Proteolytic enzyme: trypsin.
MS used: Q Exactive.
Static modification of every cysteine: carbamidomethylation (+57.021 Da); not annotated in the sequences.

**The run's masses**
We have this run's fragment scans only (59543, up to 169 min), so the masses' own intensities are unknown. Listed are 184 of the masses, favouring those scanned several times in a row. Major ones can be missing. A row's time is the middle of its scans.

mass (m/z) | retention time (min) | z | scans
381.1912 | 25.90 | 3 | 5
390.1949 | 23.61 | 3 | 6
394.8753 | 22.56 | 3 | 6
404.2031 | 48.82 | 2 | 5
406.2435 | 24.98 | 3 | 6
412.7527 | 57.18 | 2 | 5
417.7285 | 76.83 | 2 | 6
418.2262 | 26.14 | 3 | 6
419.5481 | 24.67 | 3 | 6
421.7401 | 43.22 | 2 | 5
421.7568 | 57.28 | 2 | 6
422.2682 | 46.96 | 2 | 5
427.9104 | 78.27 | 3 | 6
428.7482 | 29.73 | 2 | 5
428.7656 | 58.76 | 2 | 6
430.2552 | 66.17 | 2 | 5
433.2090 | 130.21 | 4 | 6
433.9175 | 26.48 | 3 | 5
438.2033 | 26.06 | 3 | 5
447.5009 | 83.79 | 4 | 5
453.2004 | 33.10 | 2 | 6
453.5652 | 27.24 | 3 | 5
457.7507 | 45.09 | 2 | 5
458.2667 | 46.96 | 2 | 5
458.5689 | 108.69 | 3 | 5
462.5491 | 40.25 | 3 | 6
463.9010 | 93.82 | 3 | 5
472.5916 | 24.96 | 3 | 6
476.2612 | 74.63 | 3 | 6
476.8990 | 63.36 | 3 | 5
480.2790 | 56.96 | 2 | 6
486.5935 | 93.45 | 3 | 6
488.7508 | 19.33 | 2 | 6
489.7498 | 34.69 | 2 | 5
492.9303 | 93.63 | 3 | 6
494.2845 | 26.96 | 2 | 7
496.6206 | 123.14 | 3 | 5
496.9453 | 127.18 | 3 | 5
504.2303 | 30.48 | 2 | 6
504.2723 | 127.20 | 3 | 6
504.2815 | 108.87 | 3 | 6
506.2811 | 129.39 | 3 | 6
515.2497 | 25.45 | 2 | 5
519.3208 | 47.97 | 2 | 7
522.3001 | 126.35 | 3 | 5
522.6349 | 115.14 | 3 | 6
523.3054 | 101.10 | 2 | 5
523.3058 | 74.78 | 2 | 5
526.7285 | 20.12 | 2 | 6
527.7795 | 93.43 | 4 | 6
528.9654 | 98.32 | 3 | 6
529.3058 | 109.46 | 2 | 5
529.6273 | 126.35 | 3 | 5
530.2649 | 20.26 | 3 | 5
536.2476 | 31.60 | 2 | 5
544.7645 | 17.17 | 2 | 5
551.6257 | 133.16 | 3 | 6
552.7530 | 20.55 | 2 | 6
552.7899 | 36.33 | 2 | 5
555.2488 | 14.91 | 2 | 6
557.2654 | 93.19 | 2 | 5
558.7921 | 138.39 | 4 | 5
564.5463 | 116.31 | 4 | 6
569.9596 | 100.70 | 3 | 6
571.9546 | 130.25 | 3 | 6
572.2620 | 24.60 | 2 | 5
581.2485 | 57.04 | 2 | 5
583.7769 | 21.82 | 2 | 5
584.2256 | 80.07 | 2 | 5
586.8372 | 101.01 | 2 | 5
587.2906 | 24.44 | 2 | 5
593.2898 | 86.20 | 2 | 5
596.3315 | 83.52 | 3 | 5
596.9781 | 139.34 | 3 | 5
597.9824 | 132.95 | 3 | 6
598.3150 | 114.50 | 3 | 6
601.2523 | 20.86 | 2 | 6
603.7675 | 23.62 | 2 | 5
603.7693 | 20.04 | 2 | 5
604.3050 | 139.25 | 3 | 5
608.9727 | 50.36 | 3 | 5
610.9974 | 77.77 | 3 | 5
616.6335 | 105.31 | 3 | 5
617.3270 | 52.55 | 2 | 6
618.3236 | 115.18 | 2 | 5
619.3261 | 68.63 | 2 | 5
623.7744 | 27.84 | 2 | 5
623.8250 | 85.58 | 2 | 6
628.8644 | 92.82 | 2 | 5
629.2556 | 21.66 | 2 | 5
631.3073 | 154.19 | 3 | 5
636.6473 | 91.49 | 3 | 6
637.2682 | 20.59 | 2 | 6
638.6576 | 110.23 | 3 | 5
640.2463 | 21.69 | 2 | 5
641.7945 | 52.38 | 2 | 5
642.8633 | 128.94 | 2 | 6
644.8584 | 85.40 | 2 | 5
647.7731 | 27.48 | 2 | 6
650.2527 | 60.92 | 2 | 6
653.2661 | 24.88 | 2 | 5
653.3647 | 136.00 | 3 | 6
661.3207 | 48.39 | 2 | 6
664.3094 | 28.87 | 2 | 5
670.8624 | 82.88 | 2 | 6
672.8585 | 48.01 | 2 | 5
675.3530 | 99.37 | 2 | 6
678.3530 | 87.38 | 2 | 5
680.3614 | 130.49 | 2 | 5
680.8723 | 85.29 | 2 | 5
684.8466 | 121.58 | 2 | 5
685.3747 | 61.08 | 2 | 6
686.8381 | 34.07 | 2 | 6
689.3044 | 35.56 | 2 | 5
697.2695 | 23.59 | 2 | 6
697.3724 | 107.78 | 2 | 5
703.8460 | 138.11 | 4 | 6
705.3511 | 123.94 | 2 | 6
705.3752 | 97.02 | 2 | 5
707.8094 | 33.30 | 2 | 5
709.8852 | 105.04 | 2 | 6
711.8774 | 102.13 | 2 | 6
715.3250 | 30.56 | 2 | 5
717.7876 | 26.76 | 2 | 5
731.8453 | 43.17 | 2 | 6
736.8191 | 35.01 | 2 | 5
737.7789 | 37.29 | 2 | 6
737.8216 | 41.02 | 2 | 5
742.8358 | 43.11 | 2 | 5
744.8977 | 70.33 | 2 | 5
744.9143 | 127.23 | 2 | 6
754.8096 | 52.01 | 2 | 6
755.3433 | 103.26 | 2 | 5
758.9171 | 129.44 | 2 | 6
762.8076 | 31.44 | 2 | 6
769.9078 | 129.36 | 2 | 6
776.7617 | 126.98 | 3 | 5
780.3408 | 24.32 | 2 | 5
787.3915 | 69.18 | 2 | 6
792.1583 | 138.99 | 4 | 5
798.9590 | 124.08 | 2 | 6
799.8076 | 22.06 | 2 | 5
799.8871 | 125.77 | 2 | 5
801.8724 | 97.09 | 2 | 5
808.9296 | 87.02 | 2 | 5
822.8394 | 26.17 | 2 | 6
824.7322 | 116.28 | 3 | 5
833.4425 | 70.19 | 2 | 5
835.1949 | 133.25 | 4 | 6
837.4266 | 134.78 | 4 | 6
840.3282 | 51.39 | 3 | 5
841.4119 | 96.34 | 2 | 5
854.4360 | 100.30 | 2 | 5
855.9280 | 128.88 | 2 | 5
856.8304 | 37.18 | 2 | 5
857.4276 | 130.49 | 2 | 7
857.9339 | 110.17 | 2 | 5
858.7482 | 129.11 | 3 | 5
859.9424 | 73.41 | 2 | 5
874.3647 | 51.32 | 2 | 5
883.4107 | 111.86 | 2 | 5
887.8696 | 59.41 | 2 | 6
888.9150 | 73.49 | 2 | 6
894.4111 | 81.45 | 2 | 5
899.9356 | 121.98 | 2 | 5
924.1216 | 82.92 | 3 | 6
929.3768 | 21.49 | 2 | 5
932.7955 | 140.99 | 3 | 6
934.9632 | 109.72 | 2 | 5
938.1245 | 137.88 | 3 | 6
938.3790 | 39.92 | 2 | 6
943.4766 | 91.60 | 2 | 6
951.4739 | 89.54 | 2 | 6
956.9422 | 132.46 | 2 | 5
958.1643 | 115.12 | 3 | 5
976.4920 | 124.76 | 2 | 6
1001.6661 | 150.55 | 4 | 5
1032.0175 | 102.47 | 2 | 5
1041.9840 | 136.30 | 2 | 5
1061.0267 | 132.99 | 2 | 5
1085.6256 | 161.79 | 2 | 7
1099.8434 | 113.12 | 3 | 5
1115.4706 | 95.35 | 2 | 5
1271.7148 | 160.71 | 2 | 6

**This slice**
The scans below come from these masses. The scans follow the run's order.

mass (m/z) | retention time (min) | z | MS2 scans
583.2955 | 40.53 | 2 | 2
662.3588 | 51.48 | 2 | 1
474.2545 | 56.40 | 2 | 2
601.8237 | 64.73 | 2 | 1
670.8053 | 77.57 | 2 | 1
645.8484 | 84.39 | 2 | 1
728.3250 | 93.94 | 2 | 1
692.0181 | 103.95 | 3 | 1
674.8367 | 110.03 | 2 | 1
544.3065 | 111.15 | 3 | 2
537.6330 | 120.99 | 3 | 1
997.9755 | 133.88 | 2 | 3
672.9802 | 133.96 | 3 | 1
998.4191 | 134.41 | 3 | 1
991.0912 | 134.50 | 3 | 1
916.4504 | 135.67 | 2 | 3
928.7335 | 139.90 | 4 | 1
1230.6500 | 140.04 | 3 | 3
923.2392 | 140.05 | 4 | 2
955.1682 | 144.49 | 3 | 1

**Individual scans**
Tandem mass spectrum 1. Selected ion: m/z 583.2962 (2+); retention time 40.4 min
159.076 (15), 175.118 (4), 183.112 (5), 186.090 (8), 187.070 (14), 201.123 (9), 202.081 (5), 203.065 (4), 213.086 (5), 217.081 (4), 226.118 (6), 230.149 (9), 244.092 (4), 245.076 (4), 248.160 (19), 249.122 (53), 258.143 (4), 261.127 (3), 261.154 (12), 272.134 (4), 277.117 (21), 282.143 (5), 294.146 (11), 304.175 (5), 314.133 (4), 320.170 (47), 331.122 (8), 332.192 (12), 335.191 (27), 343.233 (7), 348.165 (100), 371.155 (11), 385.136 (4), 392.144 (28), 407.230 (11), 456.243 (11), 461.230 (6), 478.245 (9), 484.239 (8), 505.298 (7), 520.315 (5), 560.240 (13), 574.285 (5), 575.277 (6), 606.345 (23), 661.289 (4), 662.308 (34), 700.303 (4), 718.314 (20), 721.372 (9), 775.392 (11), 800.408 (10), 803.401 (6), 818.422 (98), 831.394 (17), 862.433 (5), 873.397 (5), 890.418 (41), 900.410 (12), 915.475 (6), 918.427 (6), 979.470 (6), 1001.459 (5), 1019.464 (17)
Peak annotations:
248.160  y2
335.191  y3
505.298  y5
606.345  y6
721.372  y7
818.422  y8
478.245  y9 2+
348.165  b3
560.240  b5
661.289  b6
718.314  b7
831.394  b8
918.427  b9
1019.464  b10
230.149  y2-H2O
800.408  y8-H2O
700.303  b7-H2O
900.410  b9-H2O
1001.459  b10-H2O
183.112  a2
320.170  a3
803.401  a8
574.285  precursor-H2O 2+
159.076  int(TG)
201.123  int(IS)
213.086  int(PD)
217.081  int(DT)
258.143  int(GIS)
314.133  int(PDT)
371.155  int(PDTG)
484.239  int(PDTGI)
Best hit: [-17.0265]-QVHPDTGISTK
Confidence in the match: very high

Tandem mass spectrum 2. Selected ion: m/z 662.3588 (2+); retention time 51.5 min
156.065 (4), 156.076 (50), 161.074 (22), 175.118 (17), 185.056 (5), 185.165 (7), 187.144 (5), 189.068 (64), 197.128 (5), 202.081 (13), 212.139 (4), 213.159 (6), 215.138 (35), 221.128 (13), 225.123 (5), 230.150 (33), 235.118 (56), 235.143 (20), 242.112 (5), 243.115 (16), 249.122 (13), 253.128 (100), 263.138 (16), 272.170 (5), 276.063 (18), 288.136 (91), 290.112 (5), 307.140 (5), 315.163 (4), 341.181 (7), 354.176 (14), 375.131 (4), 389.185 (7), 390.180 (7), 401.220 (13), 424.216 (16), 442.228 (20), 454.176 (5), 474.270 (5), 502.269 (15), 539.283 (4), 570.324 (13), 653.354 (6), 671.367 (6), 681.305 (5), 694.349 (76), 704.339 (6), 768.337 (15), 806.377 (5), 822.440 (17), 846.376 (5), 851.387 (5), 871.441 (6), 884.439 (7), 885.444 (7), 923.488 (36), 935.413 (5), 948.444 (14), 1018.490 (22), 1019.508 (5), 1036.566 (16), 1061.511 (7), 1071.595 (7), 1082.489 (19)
Peak annotations:
156.076  y1
253.128  y2
354.176  y3
694.349  y7
822.440  y8
923.488  y9
1036.566  y10
189.068  b2
288.136  b3
401.220  b4
502.269  b5
235.118  y2-H2O
161.074  a2
474.270  a5
653.354  precursor-H2O 2+
185.165  int(VI-CO)
187.144  int(IT-CO)
197.128  int(IT-H2O)
212.139  int(TK-H2O)
213.159  int(VI)
215.138  int(IT)
230.150  int(TK)
242.112  int(PGS)
341.181  int(PGSV)
442.228  int(PGSVT)
539.283  int(PGSVTP)
Best hit: GMVITKPGSVTPH
Confidence in the match: very high

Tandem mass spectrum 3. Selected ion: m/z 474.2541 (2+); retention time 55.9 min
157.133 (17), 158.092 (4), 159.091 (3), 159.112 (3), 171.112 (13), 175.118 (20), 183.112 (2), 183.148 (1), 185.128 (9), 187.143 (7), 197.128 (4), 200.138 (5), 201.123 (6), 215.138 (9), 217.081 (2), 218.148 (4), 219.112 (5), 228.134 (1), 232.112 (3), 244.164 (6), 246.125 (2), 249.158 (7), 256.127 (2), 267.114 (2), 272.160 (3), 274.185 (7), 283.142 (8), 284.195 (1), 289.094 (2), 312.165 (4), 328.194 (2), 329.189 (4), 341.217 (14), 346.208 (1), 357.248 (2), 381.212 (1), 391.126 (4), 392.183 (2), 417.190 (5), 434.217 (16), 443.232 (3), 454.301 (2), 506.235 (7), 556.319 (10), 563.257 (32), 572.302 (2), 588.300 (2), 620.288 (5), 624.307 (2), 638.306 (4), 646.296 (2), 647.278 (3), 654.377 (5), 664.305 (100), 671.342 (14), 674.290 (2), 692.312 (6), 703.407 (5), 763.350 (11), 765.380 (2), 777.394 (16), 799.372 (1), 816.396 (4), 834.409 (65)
Peak annotations:
175.118  y1
274.185  y2
434.217  y3
563.257  y4
664.305  y5
777.394  y6
834.409  y7
171.112  b2
284.195  b3
158.092  y1-NH3
417.190  y3-NH3
646.296  y5-H2O
647.278  y5-NH3
816.396  y7-H2O
187.143  int(IT-CO)
197.128  int(IT-H2O)
215.138  int(IT)
272.160  int(GIT)
391.126  int(TEC)
Best hit: LGITECVR
Confidence in the match: very high

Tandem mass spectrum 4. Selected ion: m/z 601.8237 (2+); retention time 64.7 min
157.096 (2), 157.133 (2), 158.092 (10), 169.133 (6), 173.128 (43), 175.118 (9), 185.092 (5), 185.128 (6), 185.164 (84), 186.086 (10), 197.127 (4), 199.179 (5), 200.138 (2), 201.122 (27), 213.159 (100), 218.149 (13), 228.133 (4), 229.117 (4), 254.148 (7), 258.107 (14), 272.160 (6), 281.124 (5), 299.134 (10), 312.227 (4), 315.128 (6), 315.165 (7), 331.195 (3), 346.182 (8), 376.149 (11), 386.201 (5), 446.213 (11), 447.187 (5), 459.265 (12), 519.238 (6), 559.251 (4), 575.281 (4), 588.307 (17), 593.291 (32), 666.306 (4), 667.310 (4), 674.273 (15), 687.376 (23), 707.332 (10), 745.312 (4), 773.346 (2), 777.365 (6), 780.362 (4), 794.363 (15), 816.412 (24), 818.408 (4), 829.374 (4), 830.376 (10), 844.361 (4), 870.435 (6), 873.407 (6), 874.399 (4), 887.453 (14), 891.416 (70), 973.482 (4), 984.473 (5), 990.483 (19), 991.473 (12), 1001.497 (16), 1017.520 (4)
Peak annotations:
218.149  y2
593.291  y5
707.332  y6
794.363  y7
891.416  y8
446.213  y8 2+
990.483  y9
213.159  b2
312.227  b3
200.138  y2-H2O
201.122  y2-NH3
315.165  y3-H2O
575.281  y5-H2O
873.407  y8-H2O
185.164  a2
157.096  int(PS-CO)
169.133  int(VP-CO)
185.092  int(PS)
197.127  int(VP)
281.124  int(PSN-H2O)
299.134  int(PSN)
376.149  int(PYD)
447.187  int(PYDA)
559.251  int(PSNPY)
674.273  int(PSNPYD)
Best hit: VIVPSNPYDAK
Confidence in the match: very high

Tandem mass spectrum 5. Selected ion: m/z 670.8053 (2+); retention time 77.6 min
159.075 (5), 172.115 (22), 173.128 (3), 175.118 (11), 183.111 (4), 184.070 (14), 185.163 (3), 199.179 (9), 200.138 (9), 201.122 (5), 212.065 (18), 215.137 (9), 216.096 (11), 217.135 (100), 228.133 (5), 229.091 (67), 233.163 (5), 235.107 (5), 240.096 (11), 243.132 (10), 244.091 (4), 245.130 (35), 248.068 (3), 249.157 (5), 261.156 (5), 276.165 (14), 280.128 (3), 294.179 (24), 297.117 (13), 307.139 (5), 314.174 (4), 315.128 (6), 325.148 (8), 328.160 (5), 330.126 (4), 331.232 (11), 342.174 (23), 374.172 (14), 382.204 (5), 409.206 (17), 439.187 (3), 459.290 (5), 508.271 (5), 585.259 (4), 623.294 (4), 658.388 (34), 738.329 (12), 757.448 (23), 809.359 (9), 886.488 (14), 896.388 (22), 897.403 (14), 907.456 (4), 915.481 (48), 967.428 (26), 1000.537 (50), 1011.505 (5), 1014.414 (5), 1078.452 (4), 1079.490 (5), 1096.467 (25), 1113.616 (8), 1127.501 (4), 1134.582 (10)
Peak annotations:
294.179  y2
409.206  y3
508.271  y4
623.294  y5
738.329  y6
809.359  y7
896.388  y8
967.428  y9
1096.467  y10
245.130  b2
374.172  b3
1078.452  y10-H2O
585.259  b6-H2O
217.135  a2
330.126  int(DDV)
Best hit: MLEASADDVDFK
Confidence in the match: very high

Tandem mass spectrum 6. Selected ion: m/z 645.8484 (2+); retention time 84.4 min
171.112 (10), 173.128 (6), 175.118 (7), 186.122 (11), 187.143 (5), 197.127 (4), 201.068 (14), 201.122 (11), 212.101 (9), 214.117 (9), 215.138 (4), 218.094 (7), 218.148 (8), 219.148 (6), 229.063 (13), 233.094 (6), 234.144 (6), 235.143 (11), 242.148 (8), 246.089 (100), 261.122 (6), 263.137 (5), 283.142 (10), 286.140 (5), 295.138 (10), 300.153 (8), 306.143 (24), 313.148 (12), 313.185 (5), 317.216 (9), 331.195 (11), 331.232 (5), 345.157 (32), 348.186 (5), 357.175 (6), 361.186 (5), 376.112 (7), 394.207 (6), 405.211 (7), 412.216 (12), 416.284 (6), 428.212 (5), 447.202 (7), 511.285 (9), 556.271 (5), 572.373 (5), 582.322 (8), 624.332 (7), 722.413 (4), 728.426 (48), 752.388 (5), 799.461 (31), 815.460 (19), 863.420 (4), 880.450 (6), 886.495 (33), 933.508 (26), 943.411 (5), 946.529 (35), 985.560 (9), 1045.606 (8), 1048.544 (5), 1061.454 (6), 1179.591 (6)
Peak annotations:
175.118  y1
722.413  y6
933.508  y8
1048.544  y9
242.148  b3
357.175  b4
Best hit: AGIDPNTGYILR picked at isotope +1
Confidence in the match: moderate

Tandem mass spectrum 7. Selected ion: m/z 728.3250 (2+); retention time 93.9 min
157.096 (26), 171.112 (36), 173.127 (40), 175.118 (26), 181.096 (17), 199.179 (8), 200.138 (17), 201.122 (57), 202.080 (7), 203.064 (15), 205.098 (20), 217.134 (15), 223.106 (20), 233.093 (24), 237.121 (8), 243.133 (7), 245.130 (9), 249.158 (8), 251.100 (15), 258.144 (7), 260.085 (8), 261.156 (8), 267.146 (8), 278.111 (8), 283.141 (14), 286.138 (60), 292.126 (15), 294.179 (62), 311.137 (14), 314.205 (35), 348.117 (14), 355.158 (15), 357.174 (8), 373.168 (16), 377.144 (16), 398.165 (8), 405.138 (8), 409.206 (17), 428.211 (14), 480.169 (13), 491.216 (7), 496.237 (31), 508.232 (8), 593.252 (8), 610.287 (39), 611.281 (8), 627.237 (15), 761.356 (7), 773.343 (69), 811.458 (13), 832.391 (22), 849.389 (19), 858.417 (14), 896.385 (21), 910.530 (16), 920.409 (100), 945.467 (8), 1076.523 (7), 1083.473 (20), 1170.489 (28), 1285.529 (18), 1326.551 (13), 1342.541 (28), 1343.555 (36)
Peak annotations:
294.179  y2
409.206  y3
496.237  y4
610.287  y5
773.343  y6
920.409  y7
1083.473  y8
1170.489  y9
1285.529  y10
1342.541  y11
171.112  b2
286.138  b3
373.168  b4
593.252  y5-NH3
355.158  b4-H2O
258.144  a3
202.080  int(NS)
203.064  int(DS)
223.106  int(SY-CO)
251.100  int(SY)
260.085  int(GDS)
278.111  int(YN)
283.141  int(YF-CO)
311.137  int(YF)
398.165  int(SYF)
480.169  int(YNSD)
1343.555  y11 isotope
Best hit: LGDSYFYNSDFK
Confidence in the match: very high

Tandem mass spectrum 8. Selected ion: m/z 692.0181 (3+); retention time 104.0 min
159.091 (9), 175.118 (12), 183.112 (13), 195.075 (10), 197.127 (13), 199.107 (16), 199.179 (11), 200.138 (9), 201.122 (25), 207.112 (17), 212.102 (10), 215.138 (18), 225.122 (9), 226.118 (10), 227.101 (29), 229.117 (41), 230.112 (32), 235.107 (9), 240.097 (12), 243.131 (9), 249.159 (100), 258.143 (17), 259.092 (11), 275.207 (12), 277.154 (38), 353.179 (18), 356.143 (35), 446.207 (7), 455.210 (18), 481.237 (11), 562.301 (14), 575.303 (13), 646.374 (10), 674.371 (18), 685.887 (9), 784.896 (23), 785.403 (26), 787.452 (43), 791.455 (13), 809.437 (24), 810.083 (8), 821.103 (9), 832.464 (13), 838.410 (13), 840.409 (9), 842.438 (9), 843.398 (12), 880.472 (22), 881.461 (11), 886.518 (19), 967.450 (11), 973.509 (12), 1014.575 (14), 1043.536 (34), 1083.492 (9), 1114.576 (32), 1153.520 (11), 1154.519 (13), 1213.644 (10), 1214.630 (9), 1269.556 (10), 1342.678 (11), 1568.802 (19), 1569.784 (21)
Peak annotations:
275.207  y2
646.374  y5
809.437  y6
880.472  y7
1043.536  y8
1114.576  y9
1213.644  y10
1342.678  y11
784.896  y13 2+
277.154  b2
840.409  y14-NH3 2+
249.159  a2
356.143  int(PEE)
455.210  int(PEEV)
785.403  y13 2+ isotope
Best hit: LYTQPEEVAYAYEELKK
Confidence in the match: very high

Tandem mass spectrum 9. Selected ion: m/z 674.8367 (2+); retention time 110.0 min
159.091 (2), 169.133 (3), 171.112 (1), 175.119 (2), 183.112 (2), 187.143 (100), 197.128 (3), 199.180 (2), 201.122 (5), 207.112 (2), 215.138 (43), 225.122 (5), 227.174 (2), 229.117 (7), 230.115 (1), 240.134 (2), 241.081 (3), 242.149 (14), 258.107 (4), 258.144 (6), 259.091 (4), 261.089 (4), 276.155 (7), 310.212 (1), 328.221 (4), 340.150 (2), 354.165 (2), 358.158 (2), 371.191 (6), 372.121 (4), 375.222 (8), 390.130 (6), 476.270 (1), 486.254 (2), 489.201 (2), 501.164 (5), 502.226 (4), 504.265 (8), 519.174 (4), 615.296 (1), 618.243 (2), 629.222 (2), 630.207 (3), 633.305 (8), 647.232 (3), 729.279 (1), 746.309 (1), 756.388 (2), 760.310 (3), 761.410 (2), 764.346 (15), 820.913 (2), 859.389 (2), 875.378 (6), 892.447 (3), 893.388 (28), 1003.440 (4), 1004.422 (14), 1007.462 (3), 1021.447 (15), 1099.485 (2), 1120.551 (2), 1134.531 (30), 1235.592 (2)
Peak annotations:
276.155  y2
375.222  y3
504.265  y4
633.305  y5
764.346  y6
893.388  y7
1021.447  y8
1134.531  y9
215.138  b2
328.221  b3
258.144  y2-H2O
486.254  y4-H2O
615.296  y5-H2O
875.378  y7-H2O
1003.440  y8-H2O
1004.422  y8-NH3
502.226  y8-H2O 2+
197.128  b2-H2O
310.212  b3-H2O
187.143  a2
199.180  int(IL-CO)
201.122  int(EV-CO)
227.174  int(IL)
229.117  int(EV)
241.081  int(EE-H2O)
242.149  int(LQ)
258.107  int(QE)
259.091  int(EE)
261.089  int(EM)
340.150  int(EEV-H2O)
358.158  int(EEV)
371.191  int(LQE)
372.121  int(EME-H2O)
390.130  int(EME)
489.201  int(MEEV)
519.174  int(EMEE)
Best hit: TILQEMEEVEK
Confidence in the match: very high

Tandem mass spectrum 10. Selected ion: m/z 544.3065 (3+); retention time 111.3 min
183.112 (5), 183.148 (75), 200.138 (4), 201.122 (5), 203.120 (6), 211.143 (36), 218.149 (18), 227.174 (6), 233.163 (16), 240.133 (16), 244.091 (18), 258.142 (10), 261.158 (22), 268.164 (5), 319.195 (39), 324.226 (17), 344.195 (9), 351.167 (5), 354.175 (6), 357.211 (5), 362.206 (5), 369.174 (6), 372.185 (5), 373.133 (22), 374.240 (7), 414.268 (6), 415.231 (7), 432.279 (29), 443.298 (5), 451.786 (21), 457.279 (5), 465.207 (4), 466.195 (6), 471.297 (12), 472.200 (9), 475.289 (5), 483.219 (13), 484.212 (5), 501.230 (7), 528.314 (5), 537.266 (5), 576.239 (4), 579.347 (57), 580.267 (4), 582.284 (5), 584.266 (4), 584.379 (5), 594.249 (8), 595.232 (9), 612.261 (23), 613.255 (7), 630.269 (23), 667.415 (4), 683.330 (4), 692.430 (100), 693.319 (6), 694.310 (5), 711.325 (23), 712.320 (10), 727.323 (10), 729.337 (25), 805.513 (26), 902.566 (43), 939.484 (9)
Peak annotations:
218.149  y2
319.195  y3
432.279  y4
579.347  y5
692.430  y6
805.513  y7
902.566  y8
451.786  y8 2+
258.142  b2
372.185  b3
501.230  b4
630.269  b5
729.337  b6
200.138  y2-H2O
201.122  y2-NH3
414.268  y4-H2O
240.133  b2-H2O
354.175  b3-H2O
483.219  b4-H2O
612.261  b5-H2O
711.325  b6-H2O
344.195  a3
183.148  int(PI-CO)
211.143  int(PI)
227.174  int(II)
233.163  int(IF-CO)
244.091  int(NE)
261.158  int(IF)
324.226  int(PII)
362.206  int(FLT)
373.133  int(NEE)
374.240  int(IIF)
471.297  int(PIIF)
472.200  int(NEEV)
475.289  int(IFLT)
584.379  int(PIIFL)
Best hit: EKNEEVPIIFLTAK
Confidence in the match: very high

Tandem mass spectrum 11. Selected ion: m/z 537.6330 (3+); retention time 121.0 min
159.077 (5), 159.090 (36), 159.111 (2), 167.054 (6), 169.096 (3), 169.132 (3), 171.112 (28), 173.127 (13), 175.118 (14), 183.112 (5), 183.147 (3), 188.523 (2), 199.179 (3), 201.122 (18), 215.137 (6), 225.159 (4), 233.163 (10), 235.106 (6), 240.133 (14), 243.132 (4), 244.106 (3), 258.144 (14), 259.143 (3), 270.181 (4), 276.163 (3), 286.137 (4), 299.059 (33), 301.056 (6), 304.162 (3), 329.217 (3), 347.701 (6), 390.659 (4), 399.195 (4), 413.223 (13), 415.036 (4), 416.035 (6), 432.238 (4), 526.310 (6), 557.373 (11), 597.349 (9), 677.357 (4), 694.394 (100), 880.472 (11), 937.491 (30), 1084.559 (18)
Peak annotations:
175.118  y1
276.163  y2
413.223  y3
526.310  y4
597.349  y5
694.394  y6
347.701  y6 2+
880.472  y7
937.491  y8
1084.559  y9
171.112  b2
270.181  b3
159.077  int(TG)
169.096  int(PA)
173.127  int(VT-CO)
183.112  int(VT-H2O)
201.122  int(VT)
240.133  int(VTG-H2O)
244.106  int(GW)
258.144  int(VTG)
304.162  int(GVF)
159.090  imm W
Best hit: GIVTGVFGWPAIHTR
Confidence in the match: very high

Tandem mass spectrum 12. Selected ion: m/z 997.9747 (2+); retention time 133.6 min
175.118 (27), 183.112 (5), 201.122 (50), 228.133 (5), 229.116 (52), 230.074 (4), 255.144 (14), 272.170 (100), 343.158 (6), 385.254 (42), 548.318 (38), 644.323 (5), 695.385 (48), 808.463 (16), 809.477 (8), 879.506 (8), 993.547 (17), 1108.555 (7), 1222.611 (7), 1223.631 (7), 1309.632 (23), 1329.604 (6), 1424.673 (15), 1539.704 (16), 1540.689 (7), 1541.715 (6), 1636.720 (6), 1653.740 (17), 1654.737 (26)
Peak annotations:
175.118  y1
272.170  y2
385.254  y3
548.318  y4
695.385  y5
808.463  y6
879.506  y7
993.547  y8
1108.555  y9
1222.611  y10
1309.632  y11
1424.673  y12
1539.704  y13
1653.740  y14
229.116  b2
255.144  y2-NH3
1636.720  y14-NH3
201.122  a2
228.133  int(LN)
230.074  int(ND)
343.158  int(LND)
1654.737  y14 isotope
Best hit: DILNDDSNDNALFYIPR
Confidence in the match: very high

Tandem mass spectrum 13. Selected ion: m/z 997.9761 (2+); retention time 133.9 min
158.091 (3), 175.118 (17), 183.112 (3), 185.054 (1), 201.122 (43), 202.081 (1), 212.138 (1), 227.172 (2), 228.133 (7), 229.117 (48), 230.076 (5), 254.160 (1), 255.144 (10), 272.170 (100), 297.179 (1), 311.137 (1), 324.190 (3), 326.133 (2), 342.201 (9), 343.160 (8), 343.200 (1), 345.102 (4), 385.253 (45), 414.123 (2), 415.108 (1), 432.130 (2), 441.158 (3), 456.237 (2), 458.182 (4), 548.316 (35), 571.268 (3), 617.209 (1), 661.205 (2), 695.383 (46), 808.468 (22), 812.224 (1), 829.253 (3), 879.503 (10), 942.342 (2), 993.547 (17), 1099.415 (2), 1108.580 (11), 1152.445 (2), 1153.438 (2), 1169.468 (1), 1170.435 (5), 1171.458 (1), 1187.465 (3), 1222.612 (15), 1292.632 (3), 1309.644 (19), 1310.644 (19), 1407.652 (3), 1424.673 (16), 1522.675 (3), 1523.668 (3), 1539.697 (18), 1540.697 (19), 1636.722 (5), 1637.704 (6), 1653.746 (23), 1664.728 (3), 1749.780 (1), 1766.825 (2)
Same precursor as scan 12 and at about the same time. Shared peaks include scan 12's y7, y8, y9, y10, y11, y12, y13 and y14.
Peak annotations:
175.118  y1
272.170  y2
385.253  y3
548.316  y4
695.383  y5
808.468  y6
879.503  y7
993.547  y8
1108.580  y9
1222.612  y10
1309.644  y11
1424.673  y12
1539.697  y13
1653.746  y14
1766.825  y15
229.117  b2
342.201  b3
571.268  b5
1187.465  b11
158.091  y1-NH3
254.160  y2-H2O
255.144  y2-NH3
1407.652  y12-NH3
1522.675  y13-NH3
1636.722  y14-NH3
324.190  b3-H2O
1099.415  b10-NH3
1169.468  b11-H2O
201.122  a2
202.081  int(SN)
227.172  int(IL)
228.133  int(LN)
230.076  int(ND)
311.137  int(FY)
343.160  int(LND)
345.102  int(NDD)
432.130  int(NDDS)
458.182  int(LNDD)
1310.644  y11 isotope
1523.668  y13-NH3 isotope
1540.697  y13 isotope
Best hit: DILNDDSNDNALFYIPR
Confidence in the match: very high

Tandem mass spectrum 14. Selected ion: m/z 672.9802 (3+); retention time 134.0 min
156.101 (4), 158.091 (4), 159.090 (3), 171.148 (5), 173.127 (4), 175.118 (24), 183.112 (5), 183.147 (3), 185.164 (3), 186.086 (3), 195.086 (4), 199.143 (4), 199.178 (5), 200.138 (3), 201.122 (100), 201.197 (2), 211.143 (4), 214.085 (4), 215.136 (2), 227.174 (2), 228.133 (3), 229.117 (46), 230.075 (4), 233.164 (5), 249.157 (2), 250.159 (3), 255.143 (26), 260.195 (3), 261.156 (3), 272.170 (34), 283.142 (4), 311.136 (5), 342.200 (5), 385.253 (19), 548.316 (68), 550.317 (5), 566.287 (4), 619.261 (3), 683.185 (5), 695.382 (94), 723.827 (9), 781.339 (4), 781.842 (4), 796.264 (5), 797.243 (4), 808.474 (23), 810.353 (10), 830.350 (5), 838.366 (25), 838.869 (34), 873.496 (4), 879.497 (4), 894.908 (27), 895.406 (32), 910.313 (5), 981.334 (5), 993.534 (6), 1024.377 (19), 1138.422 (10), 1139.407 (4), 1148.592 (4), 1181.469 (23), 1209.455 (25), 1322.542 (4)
Relative to scan 13, the neutral mass is about 21.98 Da heavier. The peaks in common include scan 13's y1, y2, y3, y4, y5, y6, y7 and y8. Moved by the same mass: that scan's b11 to 1209.455.
Peak annotations:
175.118  y1
272.170  y2
385.253  y3
548.316  y4
695.382  y5
808.474  y6
879.497  y7
993.534  y8
723.827  y12 2+
781.339  y13 2+
838.366  y14 2+
894.908  y15 2+
229.117  b2
342.200  b3
1024.377  b9
1138.422  b10
1209.455  b11
1322.542  b12
158.091  y1-NH3
255.143  y2-NH3
201.122  a2
183.147  int(IP-CO)
186.086  int(NA)
199.178  int(IL-CO)
200.138  int(LN-CO)
211.143  int(IP)
227.174  int(IL)
228.133  int(LN)
230.075  int(ND)
233.164  int(LF-CO)
261.156  int(LF)
283.142  int(FY-CO)
311.136  int(FY)
781.842  y13 2+ isotope
838.869  y14 2+ isotope
895.406  y15 2+ isotope
Best hit: DILNDDSNDNALFYIPR + a sodium ion in place of a proton (+21.982 Da) (site open)
Confidence in the match: high

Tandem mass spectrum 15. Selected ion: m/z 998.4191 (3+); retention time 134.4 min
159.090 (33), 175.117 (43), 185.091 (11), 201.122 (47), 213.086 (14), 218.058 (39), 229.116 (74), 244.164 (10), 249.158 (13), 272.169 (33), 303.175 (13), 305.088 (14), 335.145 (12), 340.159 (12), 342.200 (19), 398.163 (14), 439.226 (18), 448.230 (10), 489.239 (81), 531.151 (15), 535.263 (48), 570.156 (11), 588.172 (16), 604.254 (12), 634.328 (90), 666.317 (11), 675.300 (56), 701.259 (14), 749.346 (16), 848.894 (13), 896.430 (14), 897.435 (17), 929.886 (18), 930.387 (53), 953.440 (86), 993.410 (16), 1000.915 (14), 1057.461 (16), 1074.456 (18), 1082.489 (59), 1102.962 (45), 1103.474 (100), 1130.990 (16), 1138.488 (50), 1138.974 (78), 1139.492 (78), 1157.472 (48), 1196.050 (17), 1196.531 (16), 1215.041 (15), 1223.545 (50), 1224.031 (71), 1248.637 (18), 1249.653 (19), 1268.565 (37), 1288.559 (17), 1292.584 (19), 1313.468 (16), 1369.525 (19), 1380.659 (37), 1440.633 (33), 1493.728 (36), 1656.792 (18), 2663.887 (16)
Peak annotations:
175.117  y1
335.145  y2
448.230  y3
535.263  y4
634.328  y5
749.346  y6
896.430  y7
953.440  y8
1082.489  y9
1268.565  y10
929.886  y16 2+
1000.915  y18 2+
1074.456  y19 2+
1102.962  y20 2+
1138.488  y21 2+
1223.545  y23 2+
218.058  b2
305.088  b3
993.410  b10
1369.525  b14
1215.041  y23-NH3 2+
531.151  b5-NH3
588.172  b6-NH3
701.259  b7-NH3
159.090  imm W
Best hit: CGSNEGLAGFAAPDANGNWEGFDVSLCR + a sodium ion in place of a proton (+21.982 Da) (site open)
Confidence in the match: high

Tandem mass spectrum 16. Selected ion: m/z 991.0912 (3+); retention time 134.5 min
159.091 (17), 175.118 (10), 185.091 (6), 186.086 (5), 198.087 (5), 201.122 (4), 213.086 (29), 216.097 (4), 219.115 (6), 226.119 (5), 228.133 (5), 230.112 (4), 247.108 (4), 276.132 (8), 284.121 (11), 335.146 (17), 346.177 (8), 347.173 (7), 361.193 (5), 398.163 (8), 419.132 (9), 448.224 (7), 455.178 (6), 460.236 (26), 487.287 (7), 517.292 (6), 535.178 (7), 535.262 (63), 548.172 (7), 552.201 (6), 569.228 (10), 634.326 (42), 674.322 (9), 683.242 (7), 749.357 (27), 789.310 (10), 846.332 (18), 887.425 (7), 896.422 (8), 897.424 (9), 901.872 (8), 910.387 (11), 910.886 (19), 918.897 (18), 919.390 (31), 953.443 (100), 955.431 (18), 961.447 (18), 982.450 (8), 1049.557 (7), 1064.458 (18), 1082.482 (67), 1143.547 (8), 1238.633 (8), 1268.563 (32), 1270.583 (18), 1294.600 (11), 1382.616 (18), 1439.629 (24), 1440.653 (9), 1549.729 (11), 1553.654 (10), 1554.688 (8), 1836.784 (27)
Relative to scan 15, the neutral mass is about 21.98 Da lighter. The peaks in common include that scan's y3, y4, y5, y6, y7, y8, y9 and y10. Moved by the same mass, divided by the ion's charge: that scan's y16 2+ to 918.897.
Peak annotations:
175.118  y1
335.146  y2
448.224  y3
535.262  y4
634.326  y5
749.357  y6
896.422  y7
953.443  y8
1082.482  y9
1268.563  y10
1382.616  y11
1439.629  y12
1553.654  y13
1836.784  y16
918.897  y16 2+
419.132  b4
548.172  b5
789.310  b8
846.332  b9
910.387  y16-NH3 2+
185.091  int(PD-CO)
186.086  int(AN)
201.122  int(SL)
213.086  int(PD)
276.132  int(AGF)
284.121  int(APD)
398.163  int(PDAN)
569.228  int(PDANGN)
159.091  imm W
910.886  y16-NH3 2+ isotope
Best hit: CGSNEGLAGFAAPDANGNWEGFDVSLCR
Confidence in the match: very high

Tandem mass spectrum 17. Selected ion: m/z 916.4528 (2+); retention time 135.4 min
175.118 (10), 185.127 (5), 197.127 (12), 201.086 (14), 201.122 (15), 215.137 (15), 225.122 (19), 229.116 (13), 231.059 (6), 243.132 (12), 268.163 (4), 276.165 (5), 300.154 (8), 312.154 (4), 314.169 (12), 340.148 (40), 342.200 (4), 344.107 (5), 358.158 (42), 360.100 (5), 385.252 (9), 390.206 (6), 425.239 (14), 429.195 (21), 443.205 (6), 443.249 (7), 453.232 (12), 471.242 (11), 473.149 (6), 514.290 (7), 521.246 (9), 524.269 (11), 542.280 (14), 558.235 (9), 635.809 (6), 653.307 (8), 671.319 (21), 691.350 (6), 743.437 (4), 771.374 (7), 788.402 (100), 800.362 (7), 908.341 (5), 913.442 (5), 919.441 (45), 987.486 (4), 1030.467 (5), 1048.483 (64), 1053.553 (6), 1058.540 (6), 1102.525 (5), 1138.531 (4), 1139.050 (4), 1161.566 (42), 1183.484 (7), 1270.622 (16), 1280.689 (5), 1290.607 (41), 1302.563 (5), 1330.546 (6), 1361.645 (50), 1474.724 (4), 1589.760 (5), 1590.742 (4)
Peak annotations: nothing assigned
Best hit: unassigned

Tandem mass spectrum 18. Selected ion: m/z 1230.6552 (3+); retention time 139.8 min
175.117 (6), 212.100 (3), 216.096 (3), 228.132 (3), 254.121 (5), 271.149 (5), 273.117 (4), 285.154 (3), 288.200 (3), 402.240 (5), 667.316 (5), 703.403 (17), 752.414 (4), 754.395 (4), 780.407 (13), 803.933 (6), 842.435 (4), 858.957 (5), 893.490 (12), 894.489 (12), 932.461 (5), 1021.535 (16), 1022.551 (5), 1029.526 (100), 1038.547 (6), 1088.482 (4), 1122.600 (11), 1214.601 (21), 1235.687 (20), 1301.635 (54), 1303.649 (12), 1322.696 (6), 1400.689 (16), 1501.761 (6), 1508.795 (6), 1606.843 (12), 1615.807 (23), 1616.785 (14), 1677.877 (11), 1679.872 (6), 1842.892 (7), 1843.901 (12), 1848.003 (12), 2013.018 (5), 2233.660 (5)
Peak annotations:
175.117  y1
288.200  y2
402.240  y3
703.403  y6
932.461  y9
1029.526  y10
1214.601  y12
1301.635  y13
1400.689  y14
1501.761  y15
1615.807  y16
1842.892  y18
2013.018  y20
271.149  b2
667.316  b6
780.407  b7
893.490  b8
1021.535  b9
1122.600  b10
1235.687  b11
1322.696  b12
754.395  b14 2+
1606.843  b15
803.933  b15 2+
1677.877  b16
1848.003  b18
254.121  b2-NH3
858.957  b17-H2O 2+
752.414  a7
212.100  int(PN)
216.096  int(NT)
228.132  int(NI)
273.117  int(SGQ)
285.154  int(GQV)
894.489  b8 isotope
1843.901  y18 isotope
Best hit: NRPNANILQTLSGQVAGLNINTVSGQPGGDSTINLR
Confidence in the match: high

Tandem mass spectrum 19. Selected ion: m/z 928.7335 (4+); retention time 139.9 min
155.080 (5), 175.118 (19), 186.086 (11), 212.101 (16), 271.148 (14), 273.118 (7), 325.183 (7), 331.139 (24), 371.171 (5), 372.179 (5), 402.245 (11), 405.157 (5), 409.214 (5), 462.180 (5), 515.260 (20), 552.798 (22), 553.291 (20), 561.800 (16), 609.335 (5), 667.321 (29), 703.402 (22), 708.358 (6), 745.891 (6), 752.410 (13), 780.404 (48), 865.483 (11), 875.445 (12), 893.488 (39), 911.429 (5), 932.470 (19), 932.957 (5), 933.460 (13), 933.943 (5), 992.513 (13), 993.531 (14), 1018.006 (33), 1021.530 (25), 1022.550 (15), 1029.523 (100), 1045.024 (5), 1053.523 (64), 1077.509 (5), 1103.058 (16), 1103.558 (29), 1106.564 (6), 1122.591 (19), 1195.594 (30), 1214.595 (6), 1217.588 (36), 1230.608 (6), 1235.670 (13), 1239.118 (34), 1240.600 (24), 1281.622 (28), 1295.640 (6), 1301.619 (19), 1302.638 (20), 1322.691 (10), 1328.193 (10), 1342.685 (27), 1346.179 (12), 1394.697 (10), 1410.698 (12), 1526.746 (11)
Peak annotations: nothing assigned
Best hit: not identified

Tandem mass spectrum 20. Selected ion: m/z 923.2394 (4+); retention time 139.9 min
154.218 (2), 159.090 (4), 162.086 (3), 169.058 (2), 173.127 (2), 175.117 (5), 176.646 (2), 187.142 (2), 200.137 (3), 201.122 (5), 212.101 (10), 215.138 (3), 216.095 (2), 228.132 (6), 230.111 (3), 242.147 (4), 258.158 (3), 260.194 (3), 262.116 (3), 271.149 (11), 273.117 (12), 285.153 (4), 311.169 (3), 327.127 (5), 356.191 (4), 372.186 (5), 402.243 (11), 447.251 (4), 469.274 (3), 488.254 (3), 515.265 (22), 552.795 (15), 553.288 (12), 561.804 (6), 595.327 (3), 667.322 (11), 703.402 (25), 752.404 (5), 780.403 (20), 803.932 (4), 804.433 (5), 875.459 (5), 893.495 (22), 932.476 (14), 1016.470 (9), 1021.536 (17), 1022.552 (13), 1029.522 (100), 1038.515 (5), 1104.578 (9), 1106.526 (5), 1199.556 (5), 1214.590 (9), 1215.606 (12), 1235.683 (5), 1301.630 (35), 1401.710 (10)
The same neutral mass as scan 18, in a different charge state and at about the same time. Shared peaks include scan 18's b15 2+, y1, y3, y6, y9, y10, y12 and y13.
Peak annotations:
175.117  y1
402.243  y3
703.402  y6
875.459  y8
932.476  y9
1029.522  y10
515.265  y10 2+
1214.590  y12
1301.630  y13
271.149  b2
553.288  b5
667.322  b6
780.403  b7
893.495  b8
447.251  b8 2+
1021.536  b9
561.804  b10 2+
1235.683  b11
803.932  b15 2+
1104.578  b10-H2O
552.795  b10-H2O 2+
173.127  int(LS-CO)
187.142  int(TL-CO)
200.137  int(NI-CO)
201.122  int(LS)
212.101  int(PN)
215.138  int(TL)
216.095  int(NT)
228.132  int(NI)
230.111  int(QT)
242.147  int(LQ)
273.117  int(SGQ)
285.153  int(GQV)
327.127  int(PGGD)
356.191  int(GQVA)
372.186  int(SGQV)
469.274  int(NILQ)
804.433  b15 2+ isotope
Best hit: NRPNANILQTLSGQVAGLNINTVSGQPGGDSTINLR
Confidence in the match: high

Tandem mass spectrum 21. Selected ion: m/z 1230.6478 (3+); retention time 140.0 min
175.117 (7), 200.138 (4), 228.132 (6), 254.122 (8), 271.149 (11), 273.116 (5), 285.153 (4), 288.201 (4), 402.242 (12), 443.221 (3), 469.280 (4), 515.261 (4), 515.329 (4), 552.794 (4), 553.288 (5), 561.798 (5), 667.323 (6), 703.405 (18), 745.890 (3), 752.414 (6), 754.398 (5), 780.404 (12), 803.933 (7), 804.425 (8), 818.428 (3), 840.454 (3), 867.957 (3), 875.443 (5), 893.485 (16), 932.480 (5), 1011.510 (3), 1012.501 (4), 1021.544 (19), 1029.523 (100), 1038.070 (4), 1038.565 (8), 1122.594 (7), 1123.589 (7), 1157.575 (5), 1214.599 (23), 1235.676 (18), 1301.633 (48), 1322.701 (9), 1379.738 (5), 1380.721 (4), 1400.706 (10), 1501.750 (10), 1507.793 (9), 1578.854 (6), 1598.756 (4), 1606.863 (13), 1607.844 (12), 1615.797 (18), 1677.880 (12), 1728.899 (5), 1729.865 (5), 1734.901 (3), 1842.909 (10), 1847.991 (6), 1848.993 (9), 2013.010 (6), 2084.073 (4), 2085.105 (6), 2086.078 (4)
The same neutral mass as scan 20, at another charge and at about the same time. The peaks in common include that scan's y3, y6, y8, y9, y10, y10 2+, y12 and y13.
Peak annotations:
175.117  y1
288.201  y2
402.242  y3
515.329  y4
703.405  y6
818.428  y7
875.443  y8
932.480  y9
1029.523  y10
515.261  y10 2+
1157.575  y11
1214.599  y12
1301.633  y13
1400.706  y14
1501.750  y15
1615.797  y16
1728.899  y17
1842.909  y18
2013.010  y20
2084.073  y21
271.149  b2
553.288  b5
667.323  b6
780.404  b7
893.485  b8
1021.544  b9
1122.594  b10
561.798  b10 2+
1235.676  b11
1322.701  b12
1379.738  b13
1507.793  b14
754.398  b14 2+
1606.863  b15
803.933  b15 2+
1677.880  b16
1734.901  b17
867.957  b17 2+
1847.991  b18
1038.070  b20 2+
1011.510  y10-H2O
1012.501  y10-NH3
1598.756  y16-NH3
254.122  b2-NH3
552.794  b10-H2O 2+
745.890  b14-NH3 2+
752.414  a7
1578.854  a15
200.138  int(NI-CO)
228.132  int(NI)
273.116  int(SGQ)
285.153  int(GQV)
443.221  int(NINT)
1038.565  b20 2+ isotope
1123.589  b10 isotope
1848.993  b18 isotope
Best hit: NRPNANILQTLSGQVAGLNINTVSGQPGGDSTINLR
Confidence in the match: very high

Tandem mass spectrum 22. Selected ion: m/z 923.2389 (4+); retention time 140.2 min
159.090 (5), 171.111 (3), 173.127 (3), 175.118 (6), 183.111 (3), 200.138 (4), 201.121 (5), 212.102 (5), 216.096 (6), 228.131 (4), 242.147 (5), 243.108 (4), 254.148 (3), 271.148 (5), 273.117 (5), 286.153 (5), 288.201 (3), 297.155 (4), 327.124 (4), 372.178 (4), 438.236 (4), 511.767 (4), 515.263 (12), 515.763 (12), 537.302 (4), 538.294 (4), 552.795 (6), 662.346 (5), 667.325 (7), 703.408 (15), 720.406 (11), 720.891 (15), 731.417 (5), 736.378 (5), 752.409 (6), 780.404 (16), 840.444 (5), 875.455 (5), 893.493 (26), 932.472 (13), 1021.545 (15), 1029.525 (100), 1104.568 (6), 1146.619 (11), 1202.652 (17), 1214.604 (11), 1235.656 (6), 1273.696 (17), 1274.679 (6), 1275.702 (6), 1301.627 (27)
The same precursor as scan 20 and at about the same time. Shared peaks include scan 20's y1, y6, y8, y9, y10, y10 2+, y12 and y13.
Peak annotations:
175.118  y1
288.201  y2
703.408  y6
875.455  y8
438.236  y8 2+
932.472  y9
1029.525  y10
515.263  y10 2+
1214.604  y12
1301.627  y13
271.148  b2
667.325  b6
780.404  b7
893.493  b8
1021.545  b9
1235.656  b11
1104.568  b10-H2O
552.795  b10-H2O 2+
752.409  a7
171.111  int(VA)
173.127  int(LS-CO)
183.111  int(LS-H2O)
200.138  int(NI-CO)
201.121  int(LS)
212.102  int(PN)
216.096  int(NT)
228.131  int(NI)
242.147  int(LQ)
273.117  int(SGQ)
515.763  y10 2+ isotope
Best hit: NRPNANILQTLSGQVAGLNINTVSGQPGGDSTINLR
Confidence in the match: high

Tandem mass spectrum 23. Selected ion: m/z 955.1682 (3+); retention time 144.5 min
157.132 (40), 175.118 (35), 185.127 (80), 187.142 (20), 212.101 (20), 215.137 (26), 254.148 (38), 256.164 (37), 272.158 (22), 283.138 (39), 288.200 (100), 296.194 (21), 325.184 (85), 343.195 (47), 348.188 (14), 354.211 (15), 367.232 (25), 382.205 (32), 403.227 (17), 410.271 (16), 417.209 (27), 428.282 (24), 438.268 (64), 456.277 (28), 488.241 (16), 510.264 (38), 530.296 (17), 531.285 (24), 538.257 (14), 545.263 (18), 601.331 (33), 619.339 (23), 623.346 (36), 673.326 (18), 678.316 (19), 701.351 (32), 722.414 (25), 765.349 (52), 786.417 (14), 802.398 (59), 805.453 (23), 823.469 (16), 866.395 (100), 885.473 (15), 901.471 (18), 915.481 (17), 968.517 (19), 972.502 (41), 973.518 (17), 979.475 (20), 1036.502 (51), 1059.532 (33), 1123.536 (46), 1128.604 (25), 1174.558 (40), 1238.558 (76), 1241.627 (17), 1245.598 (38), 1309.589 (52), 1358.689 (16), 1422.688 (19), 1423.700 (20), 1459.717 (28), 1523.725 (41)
Peak annotations:
175.118  y1
288.200  y2
403.227  y3
531.285  y4
678.316  y5
765.349  y6
866.395  y7
979.475  y8
1036.502  y9
1123.536  y10
1238.558  y11
1309.589  y12
1422.688  y13
1523.725  y14
185.127  b2
256.164  b3
343.195  b4
456.277  b5
619.339  b6
901.471  b9
1128.604  b11
701.351  y6-CH4SO
802.398  y7-CH4SO
915.481  y8-CH4SO
972.502  y9-CH4SO
1059.532  y10-CH4SO
1174.558  y11-CH4SO
1245.598  y12-CH4SO
1358.689  y13-CH4SO
325.184  b4-H2O
438.268  b5-H2O
601.331  b6-H2O
157.132  a2
428.282  a5
187.142  int(TL-CO)
212.101  int(PN)
215.137  int(TL)
254.148  int(LAS-H2O)
272.158  int(LAS)
283.138  int(PNA)
382.205  int(PNAV)
510.264  int(PNAVQ)
623.346  int(PNAVQL)
1423.700  y13 isotope
Best hit: ALASIYPNAVQLVTLADSGITSM[+15.9949]QDLR
Confidence in the match: very high

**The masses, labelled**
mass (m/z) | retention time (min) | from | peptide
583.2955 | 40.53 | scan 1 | [-17.0265]-QVHPDTGISTK
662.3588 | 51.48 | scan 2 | GMVITKPGSVTPH
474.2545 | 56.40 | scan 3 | LGITECVR
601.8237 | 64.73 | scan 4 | VIVPSNPYDAK
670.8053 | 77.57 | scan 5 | MLEASADDVDFK
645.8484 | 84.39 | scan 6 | AGIDPNTGYILR picked at isotope +1 (uncertain)
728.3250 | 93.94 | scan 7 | LGDSYFYNSDFK
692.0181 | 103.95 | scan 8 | LYTQPEEVAYAYEELKK
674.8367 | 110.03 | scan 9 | TILQEMEEVEK
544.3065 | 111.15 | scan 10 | EKNEEVPIIFLTAK
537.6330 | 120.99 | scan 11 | GIVTGVFGWPAIHTR
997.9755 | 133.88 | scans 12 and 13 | DILNDDSNDNALFYIPR
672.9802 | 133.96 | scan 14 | DILNDDSNDNALFYIPR and a sodium ion in place of a proton (+21.982 Da), position not fixed by the fragments
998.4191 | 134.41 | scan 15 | CGSNEGLAGFAAPDANGNWEGFDVSLCR with a sodium ion in place of a proton (+21.982 Da) (unlocalised)
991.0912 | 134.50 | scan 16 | CGSNEGLAGFAAPDANGNWEGFDVSLCR
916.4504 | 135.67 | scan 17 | unassigned
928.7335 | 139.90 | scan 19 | unassigned
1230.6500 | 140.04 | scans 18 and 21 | NRPNANILQTLSGQVAGLNINTVSGQPGGDSTINLR
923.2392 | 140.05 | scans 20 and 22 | NRPNANILQTLSGQVAGLNINTVSGQPGGDSTINLR
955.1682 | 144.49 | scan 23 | ALASIYPNAVQLVTLADSGITSM[+15.9949]QDLR